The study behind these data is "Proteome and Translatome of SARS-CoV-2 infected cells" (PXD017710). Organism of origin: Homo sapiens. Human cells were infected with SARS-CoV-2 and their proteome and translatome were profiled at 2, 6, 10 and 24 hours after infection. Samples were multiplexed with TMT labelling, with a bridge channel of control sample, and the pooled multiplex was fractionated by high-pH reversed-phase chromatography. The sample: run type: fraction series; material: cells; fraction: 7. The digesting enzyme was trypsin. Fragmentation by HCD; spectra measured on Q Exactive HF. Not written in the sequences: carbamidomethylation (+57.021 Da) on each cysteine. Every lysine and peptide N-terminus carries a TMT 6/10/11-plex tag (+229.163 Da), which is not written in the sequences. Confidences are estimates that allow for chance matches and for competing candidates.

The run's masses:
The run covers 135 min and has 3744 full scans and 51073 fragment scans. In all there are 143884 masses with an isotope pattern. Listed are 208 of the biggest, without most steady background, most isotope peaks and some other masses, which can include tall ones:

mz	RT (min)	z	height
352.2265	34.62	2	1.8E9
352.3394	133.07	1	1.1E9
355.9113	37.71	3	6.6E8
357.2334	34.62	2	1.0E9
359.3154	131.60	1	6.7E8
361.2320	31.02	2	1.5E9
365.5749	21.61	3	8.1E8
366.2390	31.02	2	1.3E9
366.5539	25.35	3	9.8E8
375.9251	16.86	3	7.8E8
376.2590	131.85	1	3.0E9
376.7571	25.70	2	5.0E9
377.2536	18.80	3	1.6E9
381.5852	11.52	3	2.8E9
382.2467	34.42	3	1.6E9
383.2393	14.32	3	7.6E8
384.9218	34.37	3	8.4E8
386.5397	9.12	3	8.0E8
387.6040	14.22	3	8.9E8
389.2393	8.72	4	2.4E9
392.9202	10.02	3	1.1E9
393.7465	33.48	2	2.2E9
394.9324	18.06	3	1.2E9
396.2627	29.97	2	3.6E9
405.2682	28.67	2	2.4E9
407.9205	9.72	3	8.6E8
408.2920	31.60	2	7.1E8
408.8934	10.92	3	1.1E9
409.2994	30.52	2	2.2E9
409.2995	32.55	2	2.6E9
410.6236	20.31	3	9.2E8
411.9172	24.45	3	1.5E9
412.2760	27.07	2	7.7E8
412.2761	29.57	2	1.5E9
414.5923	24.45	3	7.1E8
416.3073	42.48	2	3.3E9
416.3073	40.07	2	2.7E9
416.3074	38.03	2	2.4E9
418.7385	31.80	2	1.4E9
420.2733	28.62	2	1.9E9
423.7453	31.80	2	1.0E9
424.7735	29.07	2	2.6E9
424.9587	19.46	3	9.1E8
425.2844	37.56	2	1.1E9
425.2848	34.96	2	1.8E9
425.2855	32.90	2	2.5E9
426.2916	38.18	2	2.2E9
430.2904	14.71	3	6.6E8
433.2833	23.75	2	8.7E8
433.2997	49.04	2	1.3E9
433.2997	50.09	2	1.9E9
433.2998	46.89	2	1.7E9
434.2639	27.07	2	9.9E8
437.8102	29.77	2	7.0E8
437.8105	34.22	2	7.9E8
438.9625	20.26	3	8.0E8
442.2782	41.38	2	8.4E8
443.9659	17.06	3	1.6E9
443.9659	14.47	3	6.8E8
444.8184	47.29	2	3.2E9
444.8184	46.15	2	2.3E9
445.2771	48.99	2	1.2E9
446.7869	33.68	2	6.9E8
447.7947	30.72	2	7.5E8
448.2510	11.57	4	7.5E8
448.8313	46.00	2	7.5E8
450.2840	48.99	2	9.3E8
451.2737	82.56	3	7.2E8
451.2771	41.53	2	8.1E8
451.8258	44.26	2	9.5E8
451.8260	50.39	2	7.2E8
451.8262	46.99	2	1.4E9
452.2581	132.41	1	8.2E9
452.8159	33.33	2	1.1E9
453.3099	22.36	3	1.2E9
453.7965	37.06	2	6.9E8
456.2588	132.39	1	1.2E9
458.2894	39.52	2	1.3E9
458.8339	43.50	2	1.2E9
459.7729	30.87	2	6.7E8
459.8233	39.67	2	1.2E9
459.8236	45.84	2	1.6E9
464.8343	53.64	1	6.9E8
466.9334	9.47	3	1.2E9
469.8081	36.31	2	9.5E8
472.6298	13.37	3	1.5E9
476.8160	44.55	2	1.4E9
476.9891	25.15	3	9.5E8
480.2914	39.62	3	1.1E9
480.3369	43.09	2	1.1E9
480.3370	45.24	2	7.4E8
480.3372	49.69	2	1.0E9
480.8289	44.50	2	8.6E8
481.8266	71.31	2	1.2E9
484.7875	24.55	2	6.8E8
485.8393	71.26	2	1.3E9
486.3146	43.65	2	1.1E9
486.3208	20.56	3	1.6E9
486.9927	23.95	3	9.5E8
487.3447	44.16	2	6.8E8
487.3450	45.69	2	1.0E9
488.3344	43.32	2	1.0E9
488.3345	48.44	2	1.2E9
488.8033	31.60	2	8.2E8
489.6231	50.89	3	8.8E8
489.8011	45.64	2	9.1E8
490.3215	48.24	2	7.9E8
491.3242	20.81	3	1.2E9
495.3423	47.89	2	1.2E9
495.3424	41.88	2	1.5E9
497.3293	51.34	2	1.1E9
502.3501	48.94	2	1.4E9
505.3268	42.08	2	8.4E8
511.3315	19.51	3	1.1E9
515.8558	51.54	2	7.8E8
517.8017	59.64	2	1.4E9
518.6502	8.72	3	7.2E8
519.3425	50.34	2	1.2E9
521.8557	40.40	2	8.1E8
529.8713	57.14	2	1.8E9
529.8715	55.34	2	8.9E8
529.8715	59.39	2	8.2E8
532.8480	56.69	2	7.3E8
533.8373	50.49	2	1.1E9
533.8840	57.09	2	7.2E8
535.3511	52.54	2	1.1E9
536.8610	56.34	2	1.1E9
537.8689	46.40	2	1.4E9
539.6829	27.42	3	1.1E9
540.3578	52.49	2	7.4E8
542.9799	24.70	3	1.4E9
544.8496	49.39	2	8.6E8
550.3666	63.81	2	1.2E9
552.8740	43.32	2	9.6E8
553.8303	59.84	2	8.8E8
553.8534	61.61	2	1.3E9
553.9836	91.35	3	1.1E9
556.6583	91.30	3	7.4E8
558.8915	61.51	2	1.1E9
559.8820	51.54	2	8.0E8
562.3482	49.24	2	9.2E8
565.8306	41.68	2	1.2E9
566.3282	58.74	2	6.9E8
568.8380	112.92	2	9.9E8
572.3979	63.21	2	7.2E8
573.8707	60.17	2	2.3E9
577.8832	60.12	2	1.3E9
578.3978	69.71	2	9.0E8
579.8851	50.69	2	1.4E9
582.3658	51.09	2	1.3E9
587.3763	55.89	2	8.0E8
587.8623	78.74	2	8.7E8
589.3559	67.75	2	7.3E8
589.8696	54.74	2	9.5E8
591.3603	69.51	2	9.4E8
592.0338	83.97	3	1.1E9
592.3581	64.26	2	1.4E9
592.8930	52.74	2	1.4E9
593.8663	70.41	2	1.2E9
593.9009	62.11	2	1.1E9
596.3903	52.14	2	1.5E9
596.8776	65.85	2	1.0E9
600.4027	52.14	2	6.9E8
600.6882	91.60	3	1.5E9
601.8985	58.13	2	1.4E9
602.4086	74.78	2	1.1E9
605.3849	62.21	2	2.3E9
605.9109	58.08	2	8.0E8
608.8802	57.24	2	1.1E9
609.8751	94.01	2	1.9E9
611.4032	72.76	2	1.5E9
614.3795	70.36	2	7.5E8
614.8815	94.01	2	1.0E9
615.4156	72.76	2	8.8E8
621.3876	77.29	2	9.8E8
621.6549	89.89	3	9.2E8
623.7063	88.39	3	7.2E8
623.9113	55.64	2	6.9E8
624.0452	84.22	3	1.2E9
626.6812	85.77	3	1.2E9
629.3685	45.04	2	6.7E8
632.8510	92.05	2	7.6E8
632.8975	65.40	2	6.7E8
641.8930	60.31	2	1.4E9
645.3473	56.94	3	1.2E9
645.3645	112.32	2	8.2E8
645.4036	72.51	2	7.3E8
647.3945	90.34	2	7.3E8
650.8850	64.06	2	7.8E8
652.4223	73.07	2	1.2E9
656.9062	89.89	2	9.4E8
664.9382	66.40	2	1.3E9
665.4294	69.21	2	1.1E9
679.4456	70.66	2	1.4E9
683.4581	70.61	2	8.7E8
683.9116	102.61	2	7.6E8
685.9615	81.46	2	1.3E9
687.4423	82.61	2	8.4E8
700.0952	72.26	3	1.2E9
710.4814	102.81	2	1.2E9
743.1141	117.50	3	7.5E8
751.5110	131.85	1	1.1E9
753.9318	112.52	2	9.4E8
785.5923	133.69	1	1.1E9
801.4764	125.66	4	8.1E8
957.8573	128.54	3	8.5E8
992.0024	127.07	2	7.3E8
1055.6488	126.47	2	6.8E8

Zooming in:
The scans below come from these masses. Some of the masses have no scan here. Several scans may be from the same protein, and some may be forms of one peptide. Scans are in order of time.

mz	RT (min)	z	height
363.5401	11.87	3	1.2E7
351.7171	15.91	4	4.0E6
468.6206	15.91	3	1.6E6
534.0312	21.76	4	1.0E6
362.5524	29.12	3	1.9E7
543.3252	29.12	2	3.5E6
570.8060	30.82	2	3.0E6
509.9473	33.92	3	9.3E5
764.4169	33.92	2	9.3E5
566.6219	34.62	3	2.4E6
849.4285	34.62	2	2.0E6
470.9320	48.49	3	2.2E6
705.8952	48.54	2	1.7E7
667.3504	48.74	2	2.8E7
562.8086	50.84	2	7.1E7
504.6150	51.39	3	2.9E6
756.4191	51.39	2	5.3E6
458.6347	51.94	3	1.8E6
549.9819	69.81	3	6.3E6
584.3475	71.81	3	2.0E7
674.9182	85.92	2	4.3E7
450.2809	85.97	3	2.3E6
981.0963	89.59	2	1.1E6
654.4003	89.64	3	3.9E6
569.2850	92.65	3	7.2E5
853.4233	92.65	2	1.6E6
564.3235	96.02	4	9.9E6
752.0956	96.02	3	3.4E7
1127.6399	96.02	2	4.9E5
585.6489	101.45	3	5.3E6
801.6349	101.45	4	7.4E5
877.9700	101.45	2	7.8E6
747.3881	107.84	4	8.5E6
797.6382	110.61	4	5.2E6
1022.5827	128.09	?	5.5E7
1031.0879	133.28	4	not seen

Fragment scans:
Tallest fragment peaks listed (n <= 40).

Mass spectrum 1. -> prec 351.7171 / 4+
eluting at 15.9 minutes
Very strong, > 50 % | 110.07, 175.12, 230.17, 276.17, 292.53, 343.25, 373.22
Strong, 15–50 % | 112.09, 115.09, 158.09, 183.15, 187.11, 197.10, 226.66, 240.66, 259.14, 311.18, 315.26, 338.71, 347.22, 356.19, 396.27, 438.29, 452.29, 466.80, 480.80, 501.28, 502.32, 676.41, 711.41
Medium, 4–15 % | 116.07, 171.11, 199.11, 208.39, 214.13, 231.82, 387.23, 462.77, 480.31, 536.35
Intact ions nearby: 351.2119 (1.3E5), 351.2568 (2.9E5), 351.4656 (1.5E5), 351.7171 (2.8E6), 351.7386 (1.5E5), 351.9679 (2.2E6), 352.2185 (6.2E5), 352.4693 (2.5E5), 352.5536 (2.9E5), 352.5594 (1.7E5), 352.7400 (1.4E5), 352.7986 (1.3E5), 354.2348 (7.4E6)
Potential peptides: {"LHGRPLGAPTR": "99%"}
Fragment annotation:
- immonium H, 110.07
- immonium R-NH3, 112.09
- y1-NH3, 158.09
- internal LG, 171.11
- y1, 175.12
- y3++, 187.11
- internal PT, 199.11
- internal GR, 214.13
- whole tag, 230.17
- b4+++, 231.82
- b2++, 240.66
- y2-NH3, 259.14
- y2, 276.17
- internal GRP, 311.18
- a1, 315.26
- b4-NH3++, 338.71
- b1, 343.25
- b4++, 347.22
- y3-NH3, 356.19
- y3, 373.22
- b5-NH3++, 387.23
- b6++, 452.29
- y9++, 462.77
- b2, 480.31
- b7++, 480.80
- y5, 501.28
- b4-NH3, 676.41
- y7, 711.41

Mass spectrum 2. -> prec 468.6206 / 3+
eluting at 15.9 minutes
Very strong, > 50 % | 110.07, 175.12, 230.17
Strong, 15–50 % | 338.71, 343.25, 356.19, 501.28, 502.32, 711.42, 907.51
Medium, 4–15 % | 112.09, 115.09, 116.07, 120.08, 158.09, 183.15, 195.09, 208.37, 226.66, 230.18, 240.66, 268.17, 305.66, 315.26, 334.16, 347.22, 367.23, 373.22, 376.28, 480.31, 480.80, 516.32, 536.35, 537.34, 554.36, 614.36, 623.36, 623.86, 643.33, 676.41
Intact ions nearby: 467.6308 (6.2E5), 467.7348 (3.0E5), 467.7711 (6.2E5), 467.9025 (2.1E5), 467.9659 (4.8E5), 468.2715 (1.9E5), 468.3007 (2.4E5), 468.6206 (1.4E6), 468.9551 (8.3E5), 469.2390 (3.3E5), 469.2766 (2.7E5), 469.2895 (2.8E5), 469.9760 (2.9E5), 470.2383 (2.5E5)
The same neutral mass as scan 1, at another charge and at about the same time. Shared peaks include scan 1's b2, b2++, b4++, b7++, y1, y3, y5 and y7.
Potential peptides: {"LHGRPLGAPTR": "99%"}
Fragment annotation:
- immonium H, 110.07
- immonium R-NH3, 112.09
- y1-NH3, 158.09
- y1, 175.12
- internal HG, 195.09
- whole tag, 230.17
- b2++, 240.66
- internal PLG, 268.17
- a1, 315.26
- b4-NH3++, 338.71
- b1, 343.25
- b4++, 347.22
- y3-NH3, 356.19
- y3, 373.22
- b2, 480.31
- b7++, 480.80
- y5, 501.28
- b8++, 516.32
- b3, 537.34
- y6, 614.36
- b4-NH3, 676.41
- y7, 711.42
- y9-NH3, 907.51

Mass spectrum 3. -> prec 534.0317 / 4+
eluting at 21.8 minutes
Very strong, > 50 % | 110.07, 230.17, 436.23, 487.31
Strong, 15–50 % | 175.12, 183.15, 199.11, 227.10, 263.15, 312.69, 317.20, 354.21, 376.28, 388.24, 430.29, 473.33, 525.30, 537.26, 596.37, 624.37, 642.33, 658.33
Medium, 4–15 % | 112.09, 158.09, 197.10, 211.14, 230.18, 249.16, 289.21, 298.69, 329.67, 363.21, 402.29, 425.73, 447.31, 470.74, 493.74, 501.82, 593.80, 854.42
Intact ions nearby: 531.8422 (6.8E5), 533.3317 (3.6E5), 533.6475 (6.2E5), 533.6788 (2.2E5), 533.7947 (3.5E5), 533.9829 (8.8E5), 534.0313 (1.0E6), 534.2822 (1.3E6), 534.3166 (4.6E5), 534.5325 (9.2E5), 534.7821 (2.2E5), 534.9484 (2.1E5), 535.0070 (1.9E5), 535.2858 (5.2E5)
Potential peptides: {"SLGHPEPLSN(deam)GRPQGNSR": "99%"}
Fragment annotation:
- immonium H, 110.07
- immonium R-NH3, 112.09
- y1-NH3, 158.09
- y1, 175.12
- internal PL-CO, 183.15
- internal PE-CO, 199.11
- internal PL, 211.14
- internal PE, 227.10
- whole tag, 230.17
- a1, 289.21
- b4++, 312.69
- b1, 317.20
- y6++, 329.67
- a2, 402.29
- b6++, 425.73
- b2, 430.29
- y8++, 436.23
- b3, 487.31
- y9++, 493.74
- y10++, 537.26
- y11++, 593.80
- a4, 596.37
- b4, 624.37
- y12++, 642.33
- y6, 658.33
- y8-NH3, 854.42

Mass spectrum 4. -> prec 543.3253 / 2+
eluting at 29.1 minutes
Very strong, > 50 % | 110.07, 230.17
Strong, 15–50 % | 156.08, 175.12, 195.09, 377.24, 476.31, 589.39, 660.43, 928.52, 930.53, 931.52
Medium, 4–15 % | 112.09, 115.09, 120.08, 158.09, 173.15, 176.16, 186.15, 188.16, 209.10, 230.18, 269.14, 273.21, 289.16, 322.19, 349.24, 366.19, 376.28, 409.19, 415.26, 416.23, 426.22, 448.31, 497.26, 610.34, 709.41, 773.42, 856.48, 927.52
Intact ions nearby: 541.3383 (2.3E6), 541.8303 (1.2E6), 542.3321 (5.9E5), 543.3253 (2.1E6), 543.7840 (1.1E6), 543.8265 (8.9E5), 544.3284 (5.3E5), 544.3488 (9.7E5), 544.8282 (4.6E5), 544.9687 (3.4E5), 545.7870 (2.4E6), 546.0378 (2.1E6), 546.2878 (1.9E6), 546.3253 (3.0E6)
Potential peptides: {"FVLAHGGR": "99%"}
Fragment annotation:
- immonium H, 110.07
- immonium R-NH3, 112.09
- immonium F, 120.08
- y1-NH3, 158.09
- y1, 175.12
- internal HG, 195.09
- internal AH, 209.10
- whole tag, 230.17
- y3, 289.16
- internal LAH, 322.19
- a1, 349.24
- b1, 377.24
- y4-NH3, 409.19
- y4, 426.22
- a2, 448.31
- b2, 476.31
- y5, 497.26
- b3, 589.39
- y6, 610.34
- b4, 660.43
- y7, 709.41

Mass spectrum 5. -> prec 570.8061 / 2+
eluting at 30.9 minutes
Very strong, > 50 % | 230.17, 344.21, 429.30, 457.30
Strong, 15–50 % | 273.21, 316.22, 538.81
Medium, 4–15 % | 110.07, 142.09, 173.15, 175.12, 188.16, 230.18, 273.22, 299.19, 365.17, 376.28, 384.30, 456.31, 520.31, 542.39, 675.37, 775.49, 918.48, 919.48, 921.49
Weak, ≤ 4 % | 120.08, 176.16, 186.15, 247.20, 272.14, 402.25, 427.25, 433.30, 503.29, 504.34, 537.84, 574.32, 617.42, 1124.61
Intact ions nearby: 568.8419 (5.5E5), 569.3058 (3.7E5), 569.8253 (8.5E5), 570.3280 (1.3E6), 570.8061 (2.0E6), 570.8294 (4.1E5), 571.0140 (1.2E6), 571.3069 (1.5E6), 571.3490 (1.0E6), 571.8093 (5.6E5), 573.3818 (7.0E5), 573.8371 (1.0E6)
Potential peptides: {"NM(ox)FTINR": "99%"}
Fragment annotation:
- immonium F, 120.08
- y1, 175.12
- whole tag, 230.17
- y2-NH3, 272.14
- a1, 316.22
- b1, 344.21
- y3, 402.25
- b2-CH4SO, 427.25
- y4, 503.29
- parent-CH4SO++, 538.81
- b3-CH4SO, 574.32
- b4-CH4SO, 675.37

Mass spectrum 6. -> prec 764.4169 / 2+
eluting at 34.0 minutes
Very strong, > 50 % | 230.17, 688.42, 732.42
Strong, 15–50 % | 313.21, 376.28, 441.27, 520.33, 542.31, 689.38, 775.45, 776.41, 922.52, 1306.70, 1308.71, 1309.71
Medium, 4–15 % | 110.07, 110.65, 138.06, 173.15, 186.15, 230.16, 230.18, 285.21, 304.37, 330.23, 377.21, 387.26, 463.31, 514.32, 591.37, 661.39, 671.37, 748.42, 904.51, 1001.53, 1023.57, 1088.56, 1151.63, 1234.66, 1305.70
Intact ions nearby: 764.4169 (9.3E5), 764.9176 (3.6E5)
Potential peptides: {"M(ox)QTFSPAGSK": "99%"}
Fragment annotation:
- whole tag, 230.17
- y1, 376.28
- b1, 377.21
- b2-CH4SO, 441.27
- y2, 463.31
- y3, 520.33
- b3-CH4SO, 542.31
- y4, 591.37
- y5, 688.42
- b4-CH4SO, 689.38
- parent-CH4SO++, 732.42
- y6, 775.45
- b5-CH4SO, 776.41
- y7-H2O, 904.51
- y7, 922.52
- b8-CH4SO, 1001.53
- y8, 1023.57
- b9-CH4SO, 1088.56
- y9, 1151.63

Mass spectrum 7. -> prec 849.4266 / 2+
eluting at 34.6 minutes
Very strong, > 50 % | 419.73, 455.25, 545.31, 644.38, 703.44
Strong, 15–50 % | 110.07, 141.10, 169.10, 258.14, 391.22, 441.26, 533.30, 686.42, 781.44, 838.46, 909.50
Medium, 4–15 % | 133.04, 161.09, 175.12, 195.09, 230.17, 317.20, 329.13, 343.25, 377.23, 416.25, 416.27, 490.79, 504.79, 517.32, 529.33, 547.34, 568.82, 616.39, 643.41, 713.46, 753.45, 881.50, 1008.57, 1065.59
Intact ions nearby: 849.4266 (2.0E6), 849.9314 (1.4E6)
Potential peptides: {"SVEVHGAVGASGCPAA": "99%"}
Fragment annotation:
- immonium H, 110.07
- immonium C(cam), 133.04
- y2, 161.09
- whole tag, 230.17
- y3, 258.14
- b1, 317.20
- internal CPA, 329.13
- b2, 416.27
- b8++, 504.79
- a3, 517.32
- b9++, 533.30
- b3, 545.31
- b10++, 568.82
- a4, 616.39
- b4, 644.38
- a5, 753.45
- b5, 781.44
- b6, 838.46
- a7, 881.50
- b7, 909.50
- b8, 1008.57
- b9, 1065.59

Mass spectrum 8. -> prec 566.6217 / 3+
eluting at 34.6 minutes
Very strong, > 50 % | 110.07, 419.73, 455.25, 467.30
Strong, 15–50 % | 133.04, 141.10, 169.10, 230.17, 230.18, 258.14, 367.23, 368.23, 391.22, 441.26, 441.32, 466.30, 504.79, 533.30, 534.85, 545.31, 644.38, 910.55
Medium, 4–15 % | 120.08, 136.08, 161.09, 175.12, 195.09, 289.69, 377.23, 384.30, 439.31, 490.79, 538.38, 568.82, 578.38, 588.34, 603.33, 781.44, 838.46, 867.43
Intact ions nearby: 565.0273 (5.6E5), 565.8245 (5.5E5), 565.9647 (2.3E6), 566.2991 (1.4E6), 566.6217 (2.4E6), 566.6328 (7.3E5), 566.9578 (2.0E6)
Same neutral mass as scan 7, at another charge and at about the same time. Shared peaks include scan 7's b4, b5, b6, b8++, b9++, b10++, y2 and y3.
Potential peptides: {"SVEVHGAVGASGCPAA": "99%"}
Fragment annotation:
- immonium H, 110.07
- immonium C(cam), 133.04
- internal PA-CO, 141.10
- y2, 161.09
- internal PA, 169.10
- internal HG, 195.09
- whole tag, 230.17
- y3, 258.14
- b5++, 391.22
- b6++, 419.73
- b7++, 455.25
- b8++, 504.79
- b9++, 533.30
- b3, 545.31
- b10++, 568.82
- b11-H2O++, 603.33
- b4, 644.38
- b5, 781.44
- b6, 838.46

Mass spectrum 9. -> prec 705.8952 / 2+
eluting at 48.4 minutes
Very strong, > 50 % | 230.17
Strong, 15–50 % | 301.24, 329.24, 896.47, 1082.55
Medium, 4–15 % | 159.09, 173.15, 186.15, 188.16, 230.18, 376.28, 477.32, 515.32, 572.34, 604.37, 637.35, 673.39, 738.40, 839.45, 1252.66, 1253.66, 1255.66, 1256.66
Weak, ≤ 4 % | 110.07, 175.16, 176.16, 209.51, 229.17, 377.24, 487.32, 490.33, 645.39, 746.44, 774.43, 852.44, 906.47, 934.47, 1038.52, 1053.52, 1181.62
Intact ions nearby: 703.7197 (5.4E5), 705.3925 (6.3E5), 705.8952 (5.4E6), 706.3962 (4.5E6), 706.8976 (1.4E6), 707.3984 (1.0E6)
Potential peptides: {"VWGTTCTK": "99%"}
Fragment annotation:
- immonium W, 159.09
- whole tag, 230.17
- a1, 301.24
- b1, 329.24
- y1, 376.28
- y2, 477.32
- a2, 487.32
- b2, 515.32
- b3, 572.34
- y3, 637.35
- a4, 645.39
- b4, 673.39
- y4, 738.40
- a5, 746.44
- b5, 774.43
- y5, 839.45
- y6, 896.47
- a6, 906.47
- b6, 934.47
- y7, 1082.55

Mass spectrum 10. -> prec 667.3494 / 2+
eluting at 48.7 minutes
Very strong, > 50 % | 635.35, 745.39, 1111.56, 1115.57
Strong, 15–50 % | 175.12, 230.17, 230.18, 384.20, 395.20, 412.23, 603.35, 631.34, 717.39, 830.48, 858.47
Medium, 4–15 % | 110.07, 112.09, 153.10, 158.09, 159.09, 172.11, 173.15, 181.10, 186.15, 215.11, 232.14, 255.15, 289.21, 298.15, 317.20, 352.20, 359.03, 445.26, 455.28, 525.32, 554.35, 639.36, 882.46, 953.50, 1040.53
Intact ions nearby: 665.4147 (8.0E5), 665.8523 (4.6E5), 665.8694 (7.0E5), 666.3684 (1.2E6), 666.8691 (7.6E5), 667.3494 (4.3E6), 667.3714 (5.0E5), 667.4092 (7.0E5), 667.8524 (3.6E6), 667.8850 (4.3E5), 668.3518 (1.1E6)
Potential peptides: no confident match

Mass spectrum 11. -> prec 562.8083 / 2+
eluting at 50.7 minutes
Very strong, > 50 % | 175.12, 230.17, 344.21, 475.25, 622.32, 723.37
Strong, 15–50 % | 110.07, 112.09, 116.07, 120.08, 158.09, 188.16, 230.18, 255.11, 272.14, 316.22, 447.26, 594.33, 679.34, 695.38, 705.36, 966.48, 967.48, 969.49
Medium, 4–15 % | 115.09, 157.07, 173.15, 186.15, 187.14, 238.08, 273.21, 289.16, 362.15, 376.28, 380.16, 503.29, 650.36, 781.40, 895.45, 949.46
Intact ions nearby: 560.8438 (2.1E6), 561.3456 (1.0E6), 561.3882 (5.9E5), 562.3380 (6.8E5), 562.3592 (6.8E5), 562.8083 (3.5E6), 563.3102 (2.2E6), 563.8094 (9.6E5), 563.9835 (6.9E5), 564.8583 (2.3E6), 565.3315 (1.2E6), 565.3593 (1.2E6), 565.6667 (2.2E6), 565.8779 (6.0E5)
Compared with scan 5, this peptide measures about 16.00 Da lighter. Recurring here: that scan's b1, y1 and y4.
Potential peptides: {"NMFTINR": "99%"}
Fragment annotation:
- immonium R-NH3, 112.09
- immonium F, 120.08
- y1-NH3, 158.09
- y1, 175.12
- whole tag, 230.17
- y2-NH3, 272.14
- y2, 289.16
- a1, 316.22
- b1, 344.21
- internal MFT-H2O, 362.15
- internal MFT, 380.16
- a2, 447.26
- b2, 475.25
- y4, 503.29
- a3, 594.33
- b3, 622.32
- y5, 650.36
- a4, 695.38
- b4-H2O, 705.36
- b4, 723.37
- y6, 781.40

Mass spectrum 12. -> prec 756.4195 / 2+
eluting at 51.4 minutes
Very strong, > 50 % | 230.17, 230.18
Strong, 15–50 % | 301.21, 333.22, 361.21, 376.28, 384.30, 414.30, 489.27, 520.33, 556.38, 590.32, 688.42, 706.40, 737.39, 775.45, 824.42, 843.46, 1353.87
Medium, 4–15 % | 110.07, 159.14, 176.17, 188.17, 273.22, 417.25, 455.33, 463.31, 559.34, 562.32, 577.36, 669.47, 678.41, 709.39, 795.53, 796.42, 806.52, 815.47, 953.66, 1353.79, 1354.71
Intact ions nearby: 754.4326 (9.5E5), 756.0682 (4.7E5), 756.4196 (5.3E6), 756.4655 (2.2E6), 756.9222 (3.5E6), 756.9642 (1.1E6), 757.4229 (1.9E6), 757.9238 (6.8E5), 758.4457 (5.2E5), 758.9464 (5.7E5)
Against scan 6, this peptide measures about 15.99 Da lighter. The peaks in common include that scan's y1, y2, y3, y5 and y6. Shifted by that mass: scan 6's b1 to 361.21.
Potential peptides: {"MQTFSPAGSK": "99%"}
Fragment annotation:
- whole tag, 230.17
- a1, 333.22
- b1, 361.21
- y1, 376.28
- y2, 463.31
- b2, 489.27
- y3, 520.33
- a3, 562.32
- b3, 590.32
- y5, 688.42
- a4, 709.39
- b4, 737.39
- y6, 775.45
- a5, 796.42
- b5, 824.42

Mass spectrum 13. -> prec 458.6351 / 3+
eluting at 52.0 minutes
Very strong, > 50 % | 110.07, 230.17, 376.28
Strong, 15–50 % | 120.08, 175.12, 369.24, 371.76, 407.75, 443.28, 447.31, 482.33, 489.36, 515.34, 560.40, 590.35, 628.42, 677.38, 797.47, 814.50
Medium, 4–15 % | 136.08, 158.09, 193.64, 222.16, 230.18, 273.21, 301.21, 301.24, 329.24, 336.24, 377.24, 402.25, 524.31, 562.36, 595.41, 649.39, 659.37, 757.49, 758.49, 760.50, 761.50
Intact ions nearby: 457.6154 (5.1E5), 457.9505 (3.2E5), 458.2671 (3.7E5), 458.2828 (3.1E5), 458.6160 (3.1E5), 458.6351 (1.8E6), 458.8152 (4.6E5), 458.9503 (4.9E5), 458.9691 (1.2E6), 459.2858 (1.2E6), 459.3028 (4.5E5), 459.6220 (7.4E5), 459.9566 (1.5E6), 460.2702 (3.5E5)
Potential peptides: {"RLISDALK": "99%"}
Fragment annotation:
- b1++, 193.64
- whole tag, 230.17
- y1, 376.28
- b5++, 407.75
- b2-NH3, 482.33
- y2, 489.36
- y3, 560.40
- b3-NH3, 595.41
- b5-NH3, 797.47
- b5, 814.50

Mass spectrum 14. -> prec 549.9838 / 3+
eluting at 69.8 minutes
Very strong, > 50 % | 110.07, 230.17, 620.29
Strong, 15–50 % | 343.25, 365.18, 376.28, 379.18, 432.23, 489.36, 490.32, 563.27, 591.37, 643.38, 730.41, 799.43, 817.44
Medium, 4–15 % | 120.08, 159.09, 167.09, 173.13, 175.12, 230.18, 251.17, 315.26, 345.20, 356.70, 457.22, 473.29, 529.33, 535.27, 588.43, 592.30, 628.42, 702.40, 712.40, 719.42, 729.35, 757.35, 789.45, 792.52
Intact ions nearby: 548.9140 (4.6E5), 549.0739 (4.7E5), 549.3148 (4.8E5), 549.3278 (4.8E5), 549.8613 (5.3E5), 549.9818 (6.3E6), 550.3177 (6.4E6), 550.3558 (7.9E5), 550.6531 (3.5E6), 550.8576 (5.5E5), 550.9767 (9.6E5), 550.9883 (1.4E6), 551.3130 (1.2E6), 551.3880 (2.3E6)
Potential peptides: {"DSMGHVGFVIK": "99%"}
Fragment annotation:
- immonium H, 110.07
- immonium F, 120.08
- whole tag, 230.17
- b1, 345.20
- y1, 376.28
- b5++, 379.18
- b2, 432.23
- b7++, 457.22
- y2, 489.36
- a3, 535.27
- b3, 563.27
- y3, 588.43
- a4, 592.30
- b4, 620.29
- a5, 729.35
- b5, 757.35
- y5, 792.52

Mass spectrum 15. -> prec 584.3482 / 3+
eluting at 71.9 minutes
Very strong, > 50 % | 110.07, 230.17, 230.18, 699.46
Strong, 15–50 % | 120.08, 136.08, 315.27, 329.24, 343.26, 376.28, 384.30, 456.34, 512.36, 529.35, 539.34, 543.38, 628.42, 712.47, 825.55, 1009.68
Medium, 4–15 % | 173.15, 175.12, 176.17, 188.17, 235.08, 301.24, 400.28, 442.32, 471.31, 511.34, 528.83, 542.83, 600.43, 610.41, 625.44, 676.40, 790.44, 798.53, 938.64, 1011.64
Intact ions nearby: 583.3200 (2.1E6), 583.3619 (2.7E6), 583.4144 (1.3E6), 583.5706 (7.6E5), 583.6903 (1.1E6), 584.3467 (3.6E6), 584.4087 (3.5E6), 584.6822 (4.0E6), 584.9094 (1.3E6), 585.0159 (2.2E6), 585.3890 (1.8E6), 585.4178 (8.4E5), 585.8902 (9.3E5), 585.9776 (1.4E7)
Potential peptides: {"VLSVAVYNHYK": "99%"}
Fragment annotation:
- immonium H, 110.07
- immonium Y, 136.08
- whole tag, 230.17
- a1, 301.24
- b1, 329.24
- y1, 376.28
- b2, 442.32
- b3-H2O, 511.34
- b3, 529.35
- y2, 539.34
- a4, 600.43
- b4-H2O, 610.41
- b4, 628.42
- y3, 676.40
- b5, 699.46
- y4, 790.44
- b6, 798.53

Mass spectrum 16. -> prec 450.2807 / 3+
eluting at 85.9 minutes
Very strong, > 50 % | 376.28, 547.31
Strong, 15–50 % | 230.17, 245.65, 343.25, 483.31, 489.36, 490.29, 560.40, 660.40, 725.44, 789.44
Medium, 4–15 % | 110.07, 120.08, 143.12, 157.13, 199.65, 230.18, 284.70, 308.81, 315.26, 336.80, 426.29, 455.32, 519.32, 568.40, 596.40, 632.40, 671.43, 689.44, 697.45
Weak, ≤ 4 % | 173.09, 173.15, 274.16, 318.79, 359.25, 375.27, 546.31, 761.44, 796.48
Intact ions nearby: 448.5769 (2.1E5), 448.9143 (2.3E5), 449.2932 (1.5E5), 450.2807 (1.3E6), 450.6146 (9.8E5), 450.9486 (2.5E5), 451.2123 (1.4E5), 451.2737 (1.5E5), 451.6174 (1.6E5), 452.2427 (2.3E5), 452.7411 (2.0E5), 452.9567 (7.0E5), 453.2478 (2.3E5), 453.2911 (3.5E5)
Potential peptides: {"LM(ox)GLEALK": "99%"}
Fragment annotation:
- whole tag, 230.17
- a1, 315.26
- b1, 343.25
- y1-NH3, 359.25
- y1, 376.28
- b2-CH4SO, 426.29
- b3-CH4SO, 483.31
- y2, 489.36
- b2, 490.29
- a3, 519.32
- b3, 547.31
- y3, 560.40
- b4-CH4SO, 596.40
- a4, 632.40
- b4, 660.40
- y4-H2O, 671.43
- y4, 689.44
- b5-CH4SO, 725.44
- a5, 761.44
- b5, 789.44
- b6-CH4SO, 796.48

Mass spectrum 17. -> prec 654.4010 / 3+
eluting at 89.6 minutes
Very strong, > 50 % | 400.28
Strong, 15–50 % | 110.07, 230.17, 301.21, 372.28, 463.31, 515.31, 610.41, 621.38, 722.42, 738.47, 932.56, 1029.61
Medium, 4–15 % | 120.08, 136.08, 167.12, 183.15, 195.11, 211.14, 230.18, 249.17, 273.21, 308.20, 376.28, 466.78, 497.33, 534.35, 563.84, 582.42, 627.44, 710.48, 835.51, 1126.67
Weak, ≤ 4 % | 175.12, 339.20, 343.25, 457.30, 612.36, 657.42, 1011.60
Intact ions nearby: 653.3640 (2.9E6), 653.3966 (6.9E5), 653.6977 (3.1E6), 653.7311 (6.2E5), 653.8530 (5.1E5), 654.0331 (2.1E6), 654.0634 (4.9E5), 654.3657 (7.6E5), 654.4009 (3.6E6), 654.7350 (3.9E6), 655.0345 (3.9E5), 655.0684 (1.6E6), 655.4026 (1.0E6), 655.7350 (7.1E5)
Potential peptides: {"AVPLQPPPPLTSASK": "99%"}
Fragment annotation:
- internal PP-CO, 167.12
- internal PL-CO, 183.15
- internal PP, 195.11
- internal PL, 211.14
- whole tag, 230.17
- a1, 273.21
- b1, 301.21
- internal PPL, 308.20
- internal PLQ, 339.20
- a2, 372.28
- y1, 376.28
- b2, 400.28
- y2, 463.31
- y7++, 466.78
- b3, 497.33
- y8++, 515.31
- y3, 534.35
- y9++, 563.84
- a4, 582.42
- b4, 610.41
- y10++, 612.36
- y4, 621.38
- a5, 710.48
- y5, 722.42
- b5, 738.47

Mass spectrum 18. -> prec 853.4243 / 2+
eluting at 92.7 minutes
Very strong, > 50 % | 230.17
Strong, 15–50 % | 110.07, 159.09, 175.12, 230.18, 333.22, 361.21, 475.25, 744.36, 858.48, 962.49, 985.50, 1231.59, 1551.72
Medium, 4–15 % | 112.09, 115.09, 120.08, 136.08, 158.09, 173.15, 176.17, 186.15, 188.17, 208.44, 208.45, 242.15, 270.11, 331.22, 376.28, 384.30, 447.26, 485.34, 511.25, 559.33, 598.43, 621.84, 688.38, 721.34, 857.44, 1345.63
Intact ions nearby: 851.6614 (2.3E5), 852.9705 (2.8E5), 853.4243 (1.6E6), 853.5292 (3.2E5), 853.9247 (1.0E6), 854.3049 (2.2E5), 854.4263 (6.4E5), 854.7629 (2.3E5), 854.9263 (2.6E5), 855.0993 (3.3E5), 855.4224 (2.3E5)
Potential peptides: {"MNPGDLQWMTAGR": "99%"}
Fragment annotation:
- immonium R-NH3, 112.09
- y1-NH3, 158.09
- immonium W, 159.09
- y1, 175.12
- whole tag, 230.17
- internal LQ, 242.15
- internal PGD, 270.11
- a1, 333.22
- b1, 361.21
- a2, 447.26
- b2, 475.25
- internal PGDLQ, 511.25
- y6, 721.34
- b5, 744.36
- b6, 857.44
- y8, 962.49
- b7, 985.50
- y11, 1231.59
- y12, 1345.63

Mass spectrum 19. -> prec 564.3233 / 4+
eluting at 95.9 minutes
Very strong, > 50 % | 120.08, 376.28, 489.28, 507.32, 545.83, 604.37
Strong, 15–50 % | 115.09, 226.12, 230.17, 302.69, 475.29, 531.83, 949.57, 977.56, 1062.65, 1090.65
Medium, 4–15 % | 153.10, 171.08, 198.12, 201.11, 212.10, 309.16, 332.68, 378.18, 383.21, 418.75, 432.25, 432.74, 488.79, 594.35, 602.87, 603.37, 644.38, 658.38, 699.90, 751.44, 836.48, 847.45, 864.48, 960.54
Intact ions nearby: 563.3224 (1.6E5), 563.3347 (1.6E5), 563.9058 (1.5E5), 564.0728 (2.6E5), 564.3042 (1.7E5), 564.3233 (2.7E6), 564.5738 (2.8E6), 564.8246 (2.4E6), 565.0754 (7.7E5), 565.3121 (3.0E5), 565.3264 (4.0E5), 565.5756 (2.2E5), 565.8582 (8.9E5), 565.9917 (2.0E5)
Potential peptides: {"YRDTVLLPQTSFPMK": "99%"}
Fragment annotation:
- immonium F, 120.08
- internal PQ-CO, 198.12
- internal PQ, 226.12
- whole tag, 230.17
- y3++, 302.69
- b3++, 332.68
- y1, 376.28
- b4++, 383.21
- b5++, 432.74
- b6++, 489.28
- y2, 507.32
- b7++, 545.83
- b8++, 594.35
- y3, 604.37
- b9++, 658.38
- b10-H2O++, 699.90
- y4, 751.44
- a5, 836.48
- b5-NH3, 847.45
- b5, 864.48
- a6, 949.57
- b6-NH3, 960.54
- b6, 977.56
- a7, 1062.65
- b7, 1090.65

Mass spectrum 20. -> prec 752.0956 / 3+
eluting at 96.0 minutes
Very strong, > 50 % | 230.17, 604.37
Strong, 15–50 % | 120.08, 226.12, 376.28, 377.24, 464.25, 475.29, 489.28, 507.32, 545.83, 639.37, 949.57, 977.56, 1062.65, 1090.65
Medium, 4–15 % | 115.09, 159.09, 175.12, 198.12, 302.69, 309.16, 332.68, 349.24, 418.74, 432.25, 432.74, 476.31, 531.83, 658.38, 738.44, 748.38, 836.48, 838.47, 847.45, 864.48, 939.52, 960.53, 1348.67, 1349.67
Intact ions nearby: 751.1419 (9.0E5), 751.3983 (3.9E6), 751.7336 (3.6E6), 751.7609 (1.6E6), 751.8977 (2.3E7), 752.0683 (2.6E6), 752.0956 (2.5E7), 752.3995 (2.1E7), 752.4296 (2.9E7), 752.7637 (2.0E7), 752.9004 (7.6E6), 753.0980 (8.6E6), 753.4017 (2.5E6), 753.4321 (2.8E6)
Same neutral mass as scan 19, in a different charge state and at about the same time. The peaks in common include scan 19's b6++, b7, b7++, b9++, y1, y2, y3 and y3++.
Potential peptides: {"YRDTVLLPQTSFPMK": "99%"}
Fragment annotation:
- immonium F, 120.08
- internal PQ-CO, 198.12
- internal PQ, 226.12
- whole tag, 230.17
- y3++, 302.69
- b3++, 332.68
- y1, 376.28
- b5++, 432.74
- b6++, 489.28
- y2, 507.32
- b7++, 545.83
- y3, 604.37
- b9++, 658.38
- b4-NH3, 748.38
- a5, 836.48
- y5, 838.47
- b5-NH3, 847.45
- b5, 864.48
- y6, 939.52
- a6, 949.57
- b6-NH3, 960.53
- b6, 977.56
- a7, 1062.65
- b7, 1090.65

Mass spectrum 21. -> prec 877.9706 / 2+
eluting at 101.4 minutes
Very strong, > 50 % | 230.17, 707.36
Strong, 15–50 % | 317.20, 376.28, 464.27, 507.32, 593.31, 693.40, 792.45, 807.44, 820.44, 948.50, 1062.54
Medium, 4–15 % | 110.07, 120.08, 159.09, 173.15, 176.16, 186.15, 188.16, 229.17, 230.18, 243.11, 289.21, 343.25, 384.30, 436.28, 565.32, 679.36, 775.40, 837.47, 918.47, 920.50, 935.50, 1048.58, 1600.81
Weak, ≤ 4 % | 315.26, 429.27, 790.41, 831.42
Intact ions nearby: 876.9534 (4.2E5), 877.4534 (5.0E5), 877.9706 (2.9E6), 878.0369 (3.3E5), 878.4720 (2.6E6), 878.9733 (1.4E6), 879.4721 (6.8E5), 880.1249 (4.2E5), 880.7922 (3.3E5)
Potential peptides: {"SFENIQNWMK": "99%"}
Fragment annotation:
- immonium F, 120.08
- immonium W, 159.09
- whole tag, 230.17
- internal QN, 243.11
- a1, 289.21
- b1, 317.20
- y1, 376.28
- a2, 436.28
- b2, 464.27
- y2, 507.32
- a3, 565.32
- b3, 593.31
- a4, 679.36
- y3, 693.40
- b4, 707.36
- y4-NH3, 790.41
- a5, 792.45
- y4, 807.44
- b5, 820.44
- y5-NH3, 918.47
- a6, 920.50
- y5, 935.50
- b6, 948.50
- y6, 1048.58
- b7, 1062.54

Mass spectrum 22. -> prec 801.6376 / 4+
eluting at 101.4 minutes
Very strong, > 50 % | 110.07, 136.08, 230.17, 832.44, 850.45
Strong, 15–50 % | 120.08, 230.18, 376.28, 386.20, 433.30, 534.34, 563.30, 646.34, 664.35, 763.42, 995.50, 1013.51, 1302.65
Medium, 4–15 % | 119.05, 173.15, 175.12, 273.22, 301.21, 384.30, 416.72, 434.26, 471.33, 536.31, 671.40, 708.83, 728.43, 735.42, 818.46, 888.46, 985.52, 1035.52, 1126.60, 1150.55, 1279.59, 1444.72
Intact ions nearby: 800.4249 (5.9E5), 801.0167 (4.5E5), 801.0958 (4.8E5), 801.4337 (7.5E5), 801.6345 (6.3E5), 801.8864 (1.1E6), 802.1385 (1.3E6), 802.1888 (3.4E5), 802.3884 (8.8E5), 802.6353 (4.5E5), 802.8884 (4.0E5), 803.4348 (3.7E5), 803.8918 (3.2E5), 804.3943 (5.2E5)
Potential peptides: {"GFETVSYLLEGGSM(ox)AHEDFCGHTGK": "99%"}
Fragment annotation:
- immonium H, 110.07
- immonium F, 120.08
- immonium Y, 136.08
- whole tag, 230.17
- y1, 376.28
- y2, 433.30
- b2, 434.26
- y3, 534.34
- b3, 563.30
- b4-H2O, 646.34
- b4, 664.35
- y4, 671.40
- y10++, 708.83
- y5, 728.43
- a5, 735.42
- b5, 763.42
- b6-H2O, 832.44
- b6, 850.45
- y6, 888.46
- a7, 985.52
- b7-H2O, 995.50
- b7, 1013.51
- y7, 1035.52
- b8, 1126.60
- y8, 1150.55
- y9, 1279.59

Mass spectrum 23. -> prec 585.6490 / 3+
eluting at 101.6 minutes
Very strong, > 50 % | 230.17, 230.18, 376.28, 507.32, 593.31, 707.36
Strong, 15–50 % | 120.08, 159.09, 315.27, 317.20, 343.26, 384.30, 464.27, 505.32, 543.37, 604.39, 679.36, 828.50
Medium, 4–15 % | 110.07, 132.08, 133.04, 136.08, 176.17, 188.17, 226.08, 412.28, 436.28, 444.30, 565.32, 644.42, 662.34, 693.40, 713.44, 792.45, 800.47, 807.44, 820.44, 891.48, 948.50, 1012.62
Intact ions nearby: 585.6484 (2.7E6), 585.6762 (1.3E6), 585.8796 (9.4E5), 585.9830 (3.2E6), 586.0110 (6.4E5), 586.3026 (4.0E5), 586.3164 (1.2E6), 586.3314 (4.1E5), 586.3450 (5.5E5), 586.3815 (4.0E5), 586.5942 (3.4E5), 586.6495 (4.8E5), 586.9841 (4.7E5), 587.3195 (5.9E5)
Same neutral mass as scan 21, at another charge and at about the same time. Recurring here: scan 21's b3, b4, b5, b6, y1, y2, y3 and y4.
Potential peptides: {"SFENIQNWMK": "99%"}
Fragment annotation:
- immonium F, 120.08
- immonium W, 159.09
- whole tag, 230.17
- b1, 317.20
- y1, 376.28
- a2, 436.28
- b2, 464.27
- y2, 507.32
- a3, 565.32
- b3, 593.31
- a4, 679.36
- y3, 693.40
- b4, 707.36
- a5, 792.45
- y4, 807.44
- b5, 820.44
- b6, 948.50

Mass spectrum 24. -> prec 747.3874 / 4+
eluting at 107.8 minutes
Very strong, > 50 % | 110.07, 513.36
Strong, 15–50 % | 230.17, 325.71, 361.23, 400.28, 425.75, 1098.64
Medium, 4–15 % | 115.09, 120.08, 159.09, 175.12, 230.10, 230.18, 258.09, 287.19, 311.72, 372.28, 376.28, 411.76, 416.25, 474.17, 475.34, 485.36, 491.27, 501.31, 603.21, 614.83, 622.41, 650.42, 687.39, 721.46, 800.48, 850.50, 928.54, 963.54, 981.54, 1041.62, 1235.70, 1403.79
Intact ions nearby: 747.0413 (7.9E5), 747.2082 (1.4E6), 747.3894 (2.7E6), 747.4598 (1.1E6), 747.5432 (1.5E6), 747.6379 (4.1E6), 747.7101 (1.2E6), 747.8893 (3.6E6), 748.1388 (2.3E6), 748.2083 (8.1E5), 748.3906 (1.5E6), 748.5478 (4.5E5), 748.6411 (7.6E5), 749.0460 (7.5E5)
Potential peptides: {"GILHAEMPCSEEPAHGLQLWVNLR": "99%"}
Fragment annotation:
- immonium H, 110.07
- immonium W, 159.09
- y1, 175.12
- internal PC-CO, 230.10
- whole tag, 230.17
- internal PC, 258.09
- b1, 287.19
- b4++, 325.71
- b5++, 361.23
- a2, 372.28
- b2, 400.28
- b6++, 425.75
- internal PCSE, 474.17
- a3, 485.36
- b7++, 491.27
- y4, 501.31
- b3, 513.36
- internal PCSEE, 603.21
- b4, 650.42
- y5, 687.39
- b5, 721.46
- y6, 800.48
- b6, 850.50
- y7, 928.54
- b7-H2O, 963.54
- b7, 981.54
- y8, 1041.62
- y9, 1098.64
- y10, 1235.70
- y12, 1403.79

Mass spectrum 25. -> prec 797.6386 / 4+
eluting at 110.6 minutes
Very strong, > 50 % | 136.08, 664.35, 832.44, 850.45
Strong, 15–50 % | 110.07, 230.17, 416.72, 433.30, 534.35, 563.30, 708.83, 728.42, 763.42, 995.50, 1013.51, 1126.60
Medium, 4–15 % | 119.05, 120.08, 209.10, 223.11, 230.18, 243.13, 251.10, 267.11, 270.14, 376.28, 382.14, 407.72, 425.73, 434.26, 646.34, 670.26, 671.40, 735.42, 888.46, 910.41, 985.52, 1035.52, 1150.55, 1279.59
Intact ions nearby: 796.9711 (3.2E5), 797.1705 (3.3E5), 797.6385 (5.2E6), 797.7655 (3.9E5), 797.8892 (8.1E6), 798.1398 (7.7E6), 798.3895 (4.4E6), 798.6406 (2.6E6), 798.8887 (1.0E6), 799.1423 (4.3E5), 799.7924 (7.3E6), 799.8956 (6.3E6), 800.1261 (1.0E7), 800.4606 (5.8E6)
Compared with scan 22, this peptide measures about 16.00 Da lighter. The peaks in common include scan 22's y3, y4, y5, y6, y7, y8, y9 and y10++.
Potential peptides: {"GFETVSYLLEGGSMAHEDFCGHTGK": "99%"}
Fragment annotation:
- immonium H, 110.07
- immonium F, 120.08
- immonium Y, 136.08
- internal AH, 209.10
- internal SY-CO, 223.11
- whole tag, 230.17
- internal LE, 243.13
- internal SY, 251.10
- internal HE, 267.11
- y1, 376.28
- internal HED, 382.14
- y2, 433.30
- b2, 434.26
- y3, 534.35
- b3, 563.30
- b4-H2O, 646.34
- b4, 664.35
- y4, 671.40
- y10++, 708.83
- y5, 728.42
- a5, 735.42
- b5, 763.42
- b6-H2O, 832.44
- b6, 850.45
- y6, 888.46
- y15++, 910.41
- a7, 985.52
- b7-H2O, 995.50
- b7, 1013.51
- y7, 1035.52
- b8, 1126.60
- y8, 1150.55
- y9, 1279.59

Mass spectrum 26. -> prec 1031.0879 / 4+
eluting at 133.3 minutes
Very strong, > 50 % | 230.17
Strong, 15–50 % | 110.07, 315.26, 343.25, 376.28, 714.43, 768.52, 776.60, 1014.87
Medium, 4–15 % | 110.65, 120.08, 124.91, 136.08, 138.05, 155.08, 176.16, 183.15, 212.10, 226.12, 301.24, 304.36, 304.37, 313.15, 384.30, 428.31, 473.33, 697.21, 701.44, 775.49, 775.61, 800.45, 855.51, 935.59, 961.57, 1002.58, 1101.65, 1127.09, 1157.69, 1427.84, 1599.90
Potential peptides: {"IPNTSLFVPLTVKPQGPSADGDVGAELTRPLDK with an M+1 precursor": "85%", "other": "15%"}
Fragment annotation:
- immonium F, 120.08
- whole tag, 230.17
- internal PNT, 313.15
- a1, 315.26
- b1, 343.25
- y1, 376.28
- y4, 701.44
- y11++, 714.43
- internal PLTVK, 768.52
- y13++, 800.45
- b6, 855.51
- b7, 1002.58
- b8, 1101.65
- y11, 1427.84
- y13, 1599.90

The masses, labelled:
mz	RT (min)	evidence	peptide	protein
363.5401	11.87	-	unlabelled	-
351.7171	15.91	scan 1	LHGRPLGAPTR	LAMA5
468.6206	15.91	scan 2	LHGRPLGAPTR	LAMA5
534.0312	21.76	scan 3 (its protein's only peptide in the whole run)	SLGHPEPLSN(deam)GRPQGNSR	PSEN1 (rests on one peptide)
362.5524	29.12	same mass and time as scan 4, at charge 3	FVLAHGGR	PAPSS2
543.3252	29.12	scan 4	FVLAHGGR	PAPSS2
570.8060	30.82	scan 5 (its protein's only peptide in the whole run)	NM(ox)FTINR	CDH1 (rests on one peptide)
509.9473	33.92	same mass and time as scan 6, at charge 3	M(ox)QTFSPAGSK	LAMA5
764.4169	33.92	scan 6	M(ox)QTFSPAGSK	LAMA5
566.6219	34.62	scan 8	SVEVHGAVGASGCPAA	LAMA5
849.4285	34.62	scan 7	SVEVHGAVGASGCPAA	LAMA5
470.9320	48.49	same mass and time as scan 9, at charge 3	VWGTTCTK	PAPSS2
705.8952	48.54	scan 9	VWGTTCTK	PAPSS2
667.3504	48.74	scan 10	unlabelled	-
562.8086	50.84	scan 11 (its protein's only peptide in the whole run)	NMFTINR	CDH1 (rests on one peptide)
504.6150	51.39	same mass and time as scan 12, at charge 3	MQTFSPAGSK	LAMA5
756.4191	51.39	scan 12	MQTFSPAGSK	LAMA5
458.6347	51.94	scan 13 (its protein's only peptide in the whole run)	RLISDALK	MRM3 (rests on one peptide)
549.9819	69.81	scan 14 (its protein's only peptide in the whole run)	DSMGHVGFVIK	SDCBP2 (rests on one peptide)
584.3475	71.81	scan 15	VLSVAVYNHYK	CLPX
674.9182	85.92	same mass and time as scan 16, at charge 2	LM(ox)GLEALK	CCT5
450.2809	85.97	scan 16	LM(ox)GLEALK	CCT5
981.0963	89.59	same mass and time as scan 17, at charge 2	AVPLQPPPPLTSASK	LAMA5
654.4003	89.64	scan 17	AVPLQPPPPLTSASK	LAMA5
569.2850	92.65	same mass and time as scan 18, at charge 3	MNPGDLQWMTAGR	PIR
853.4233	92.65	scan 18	MNPGDLQWMTAGR	PIR
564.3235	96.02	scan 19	YRDTVLLPQTSFPMK	IARS2
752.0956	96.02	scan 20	YRDTVLLPQTSFPMK	IARS2
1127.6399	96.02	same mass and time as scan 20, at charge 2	YRDTVLLPQTSFPMK	IARS2
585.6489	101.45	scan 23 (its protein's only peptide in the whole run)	SFENIQNWMK	RAB13 (rests on one peptide)
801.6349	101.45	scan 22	GFETVSYLLEGGSM(ox)AHEDFCGHTGK	PIR
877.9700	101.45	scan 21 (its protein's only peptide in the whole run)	SFENIQNWMK	RAB13 (rests on one peptide)
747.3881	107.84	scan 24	GILHAEMPCSEEPAHGLQLWVNLR	PIR
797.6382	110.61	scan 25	GFETVSYLLEGGSMAHEDFCGHTGK	PIR
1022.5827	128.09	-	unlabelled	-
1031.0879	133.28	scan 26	IPNTSLFVPLTVKPQGPSADGDVGAELTRPLDK with an M+1 precursor	SUPV3L1

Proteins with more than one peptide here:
- Scans 1, 2, 6, 7, 8, 12 and 17: 4 peptides of Laminin subunit alpha-5 (LAMA5, O15230). These scans cover residues 2472-2481, 3011-3025, 3496-3506 and 3680-3695 of its 3695 residues.
- Scans 4 and 9: 2 peptides of Bifunctional 3'-phosphoadenosine 5'-phosphosulfate synthase 2 (PAPSS2, O95340). These scans cover residues 316-323 and 345-352 of its 614 residues.
- Scans 18, 22, 24 and 25: 3 peptides of Pirin (PIR, O00625). These scans cover residues 60-121 of its 290 residues.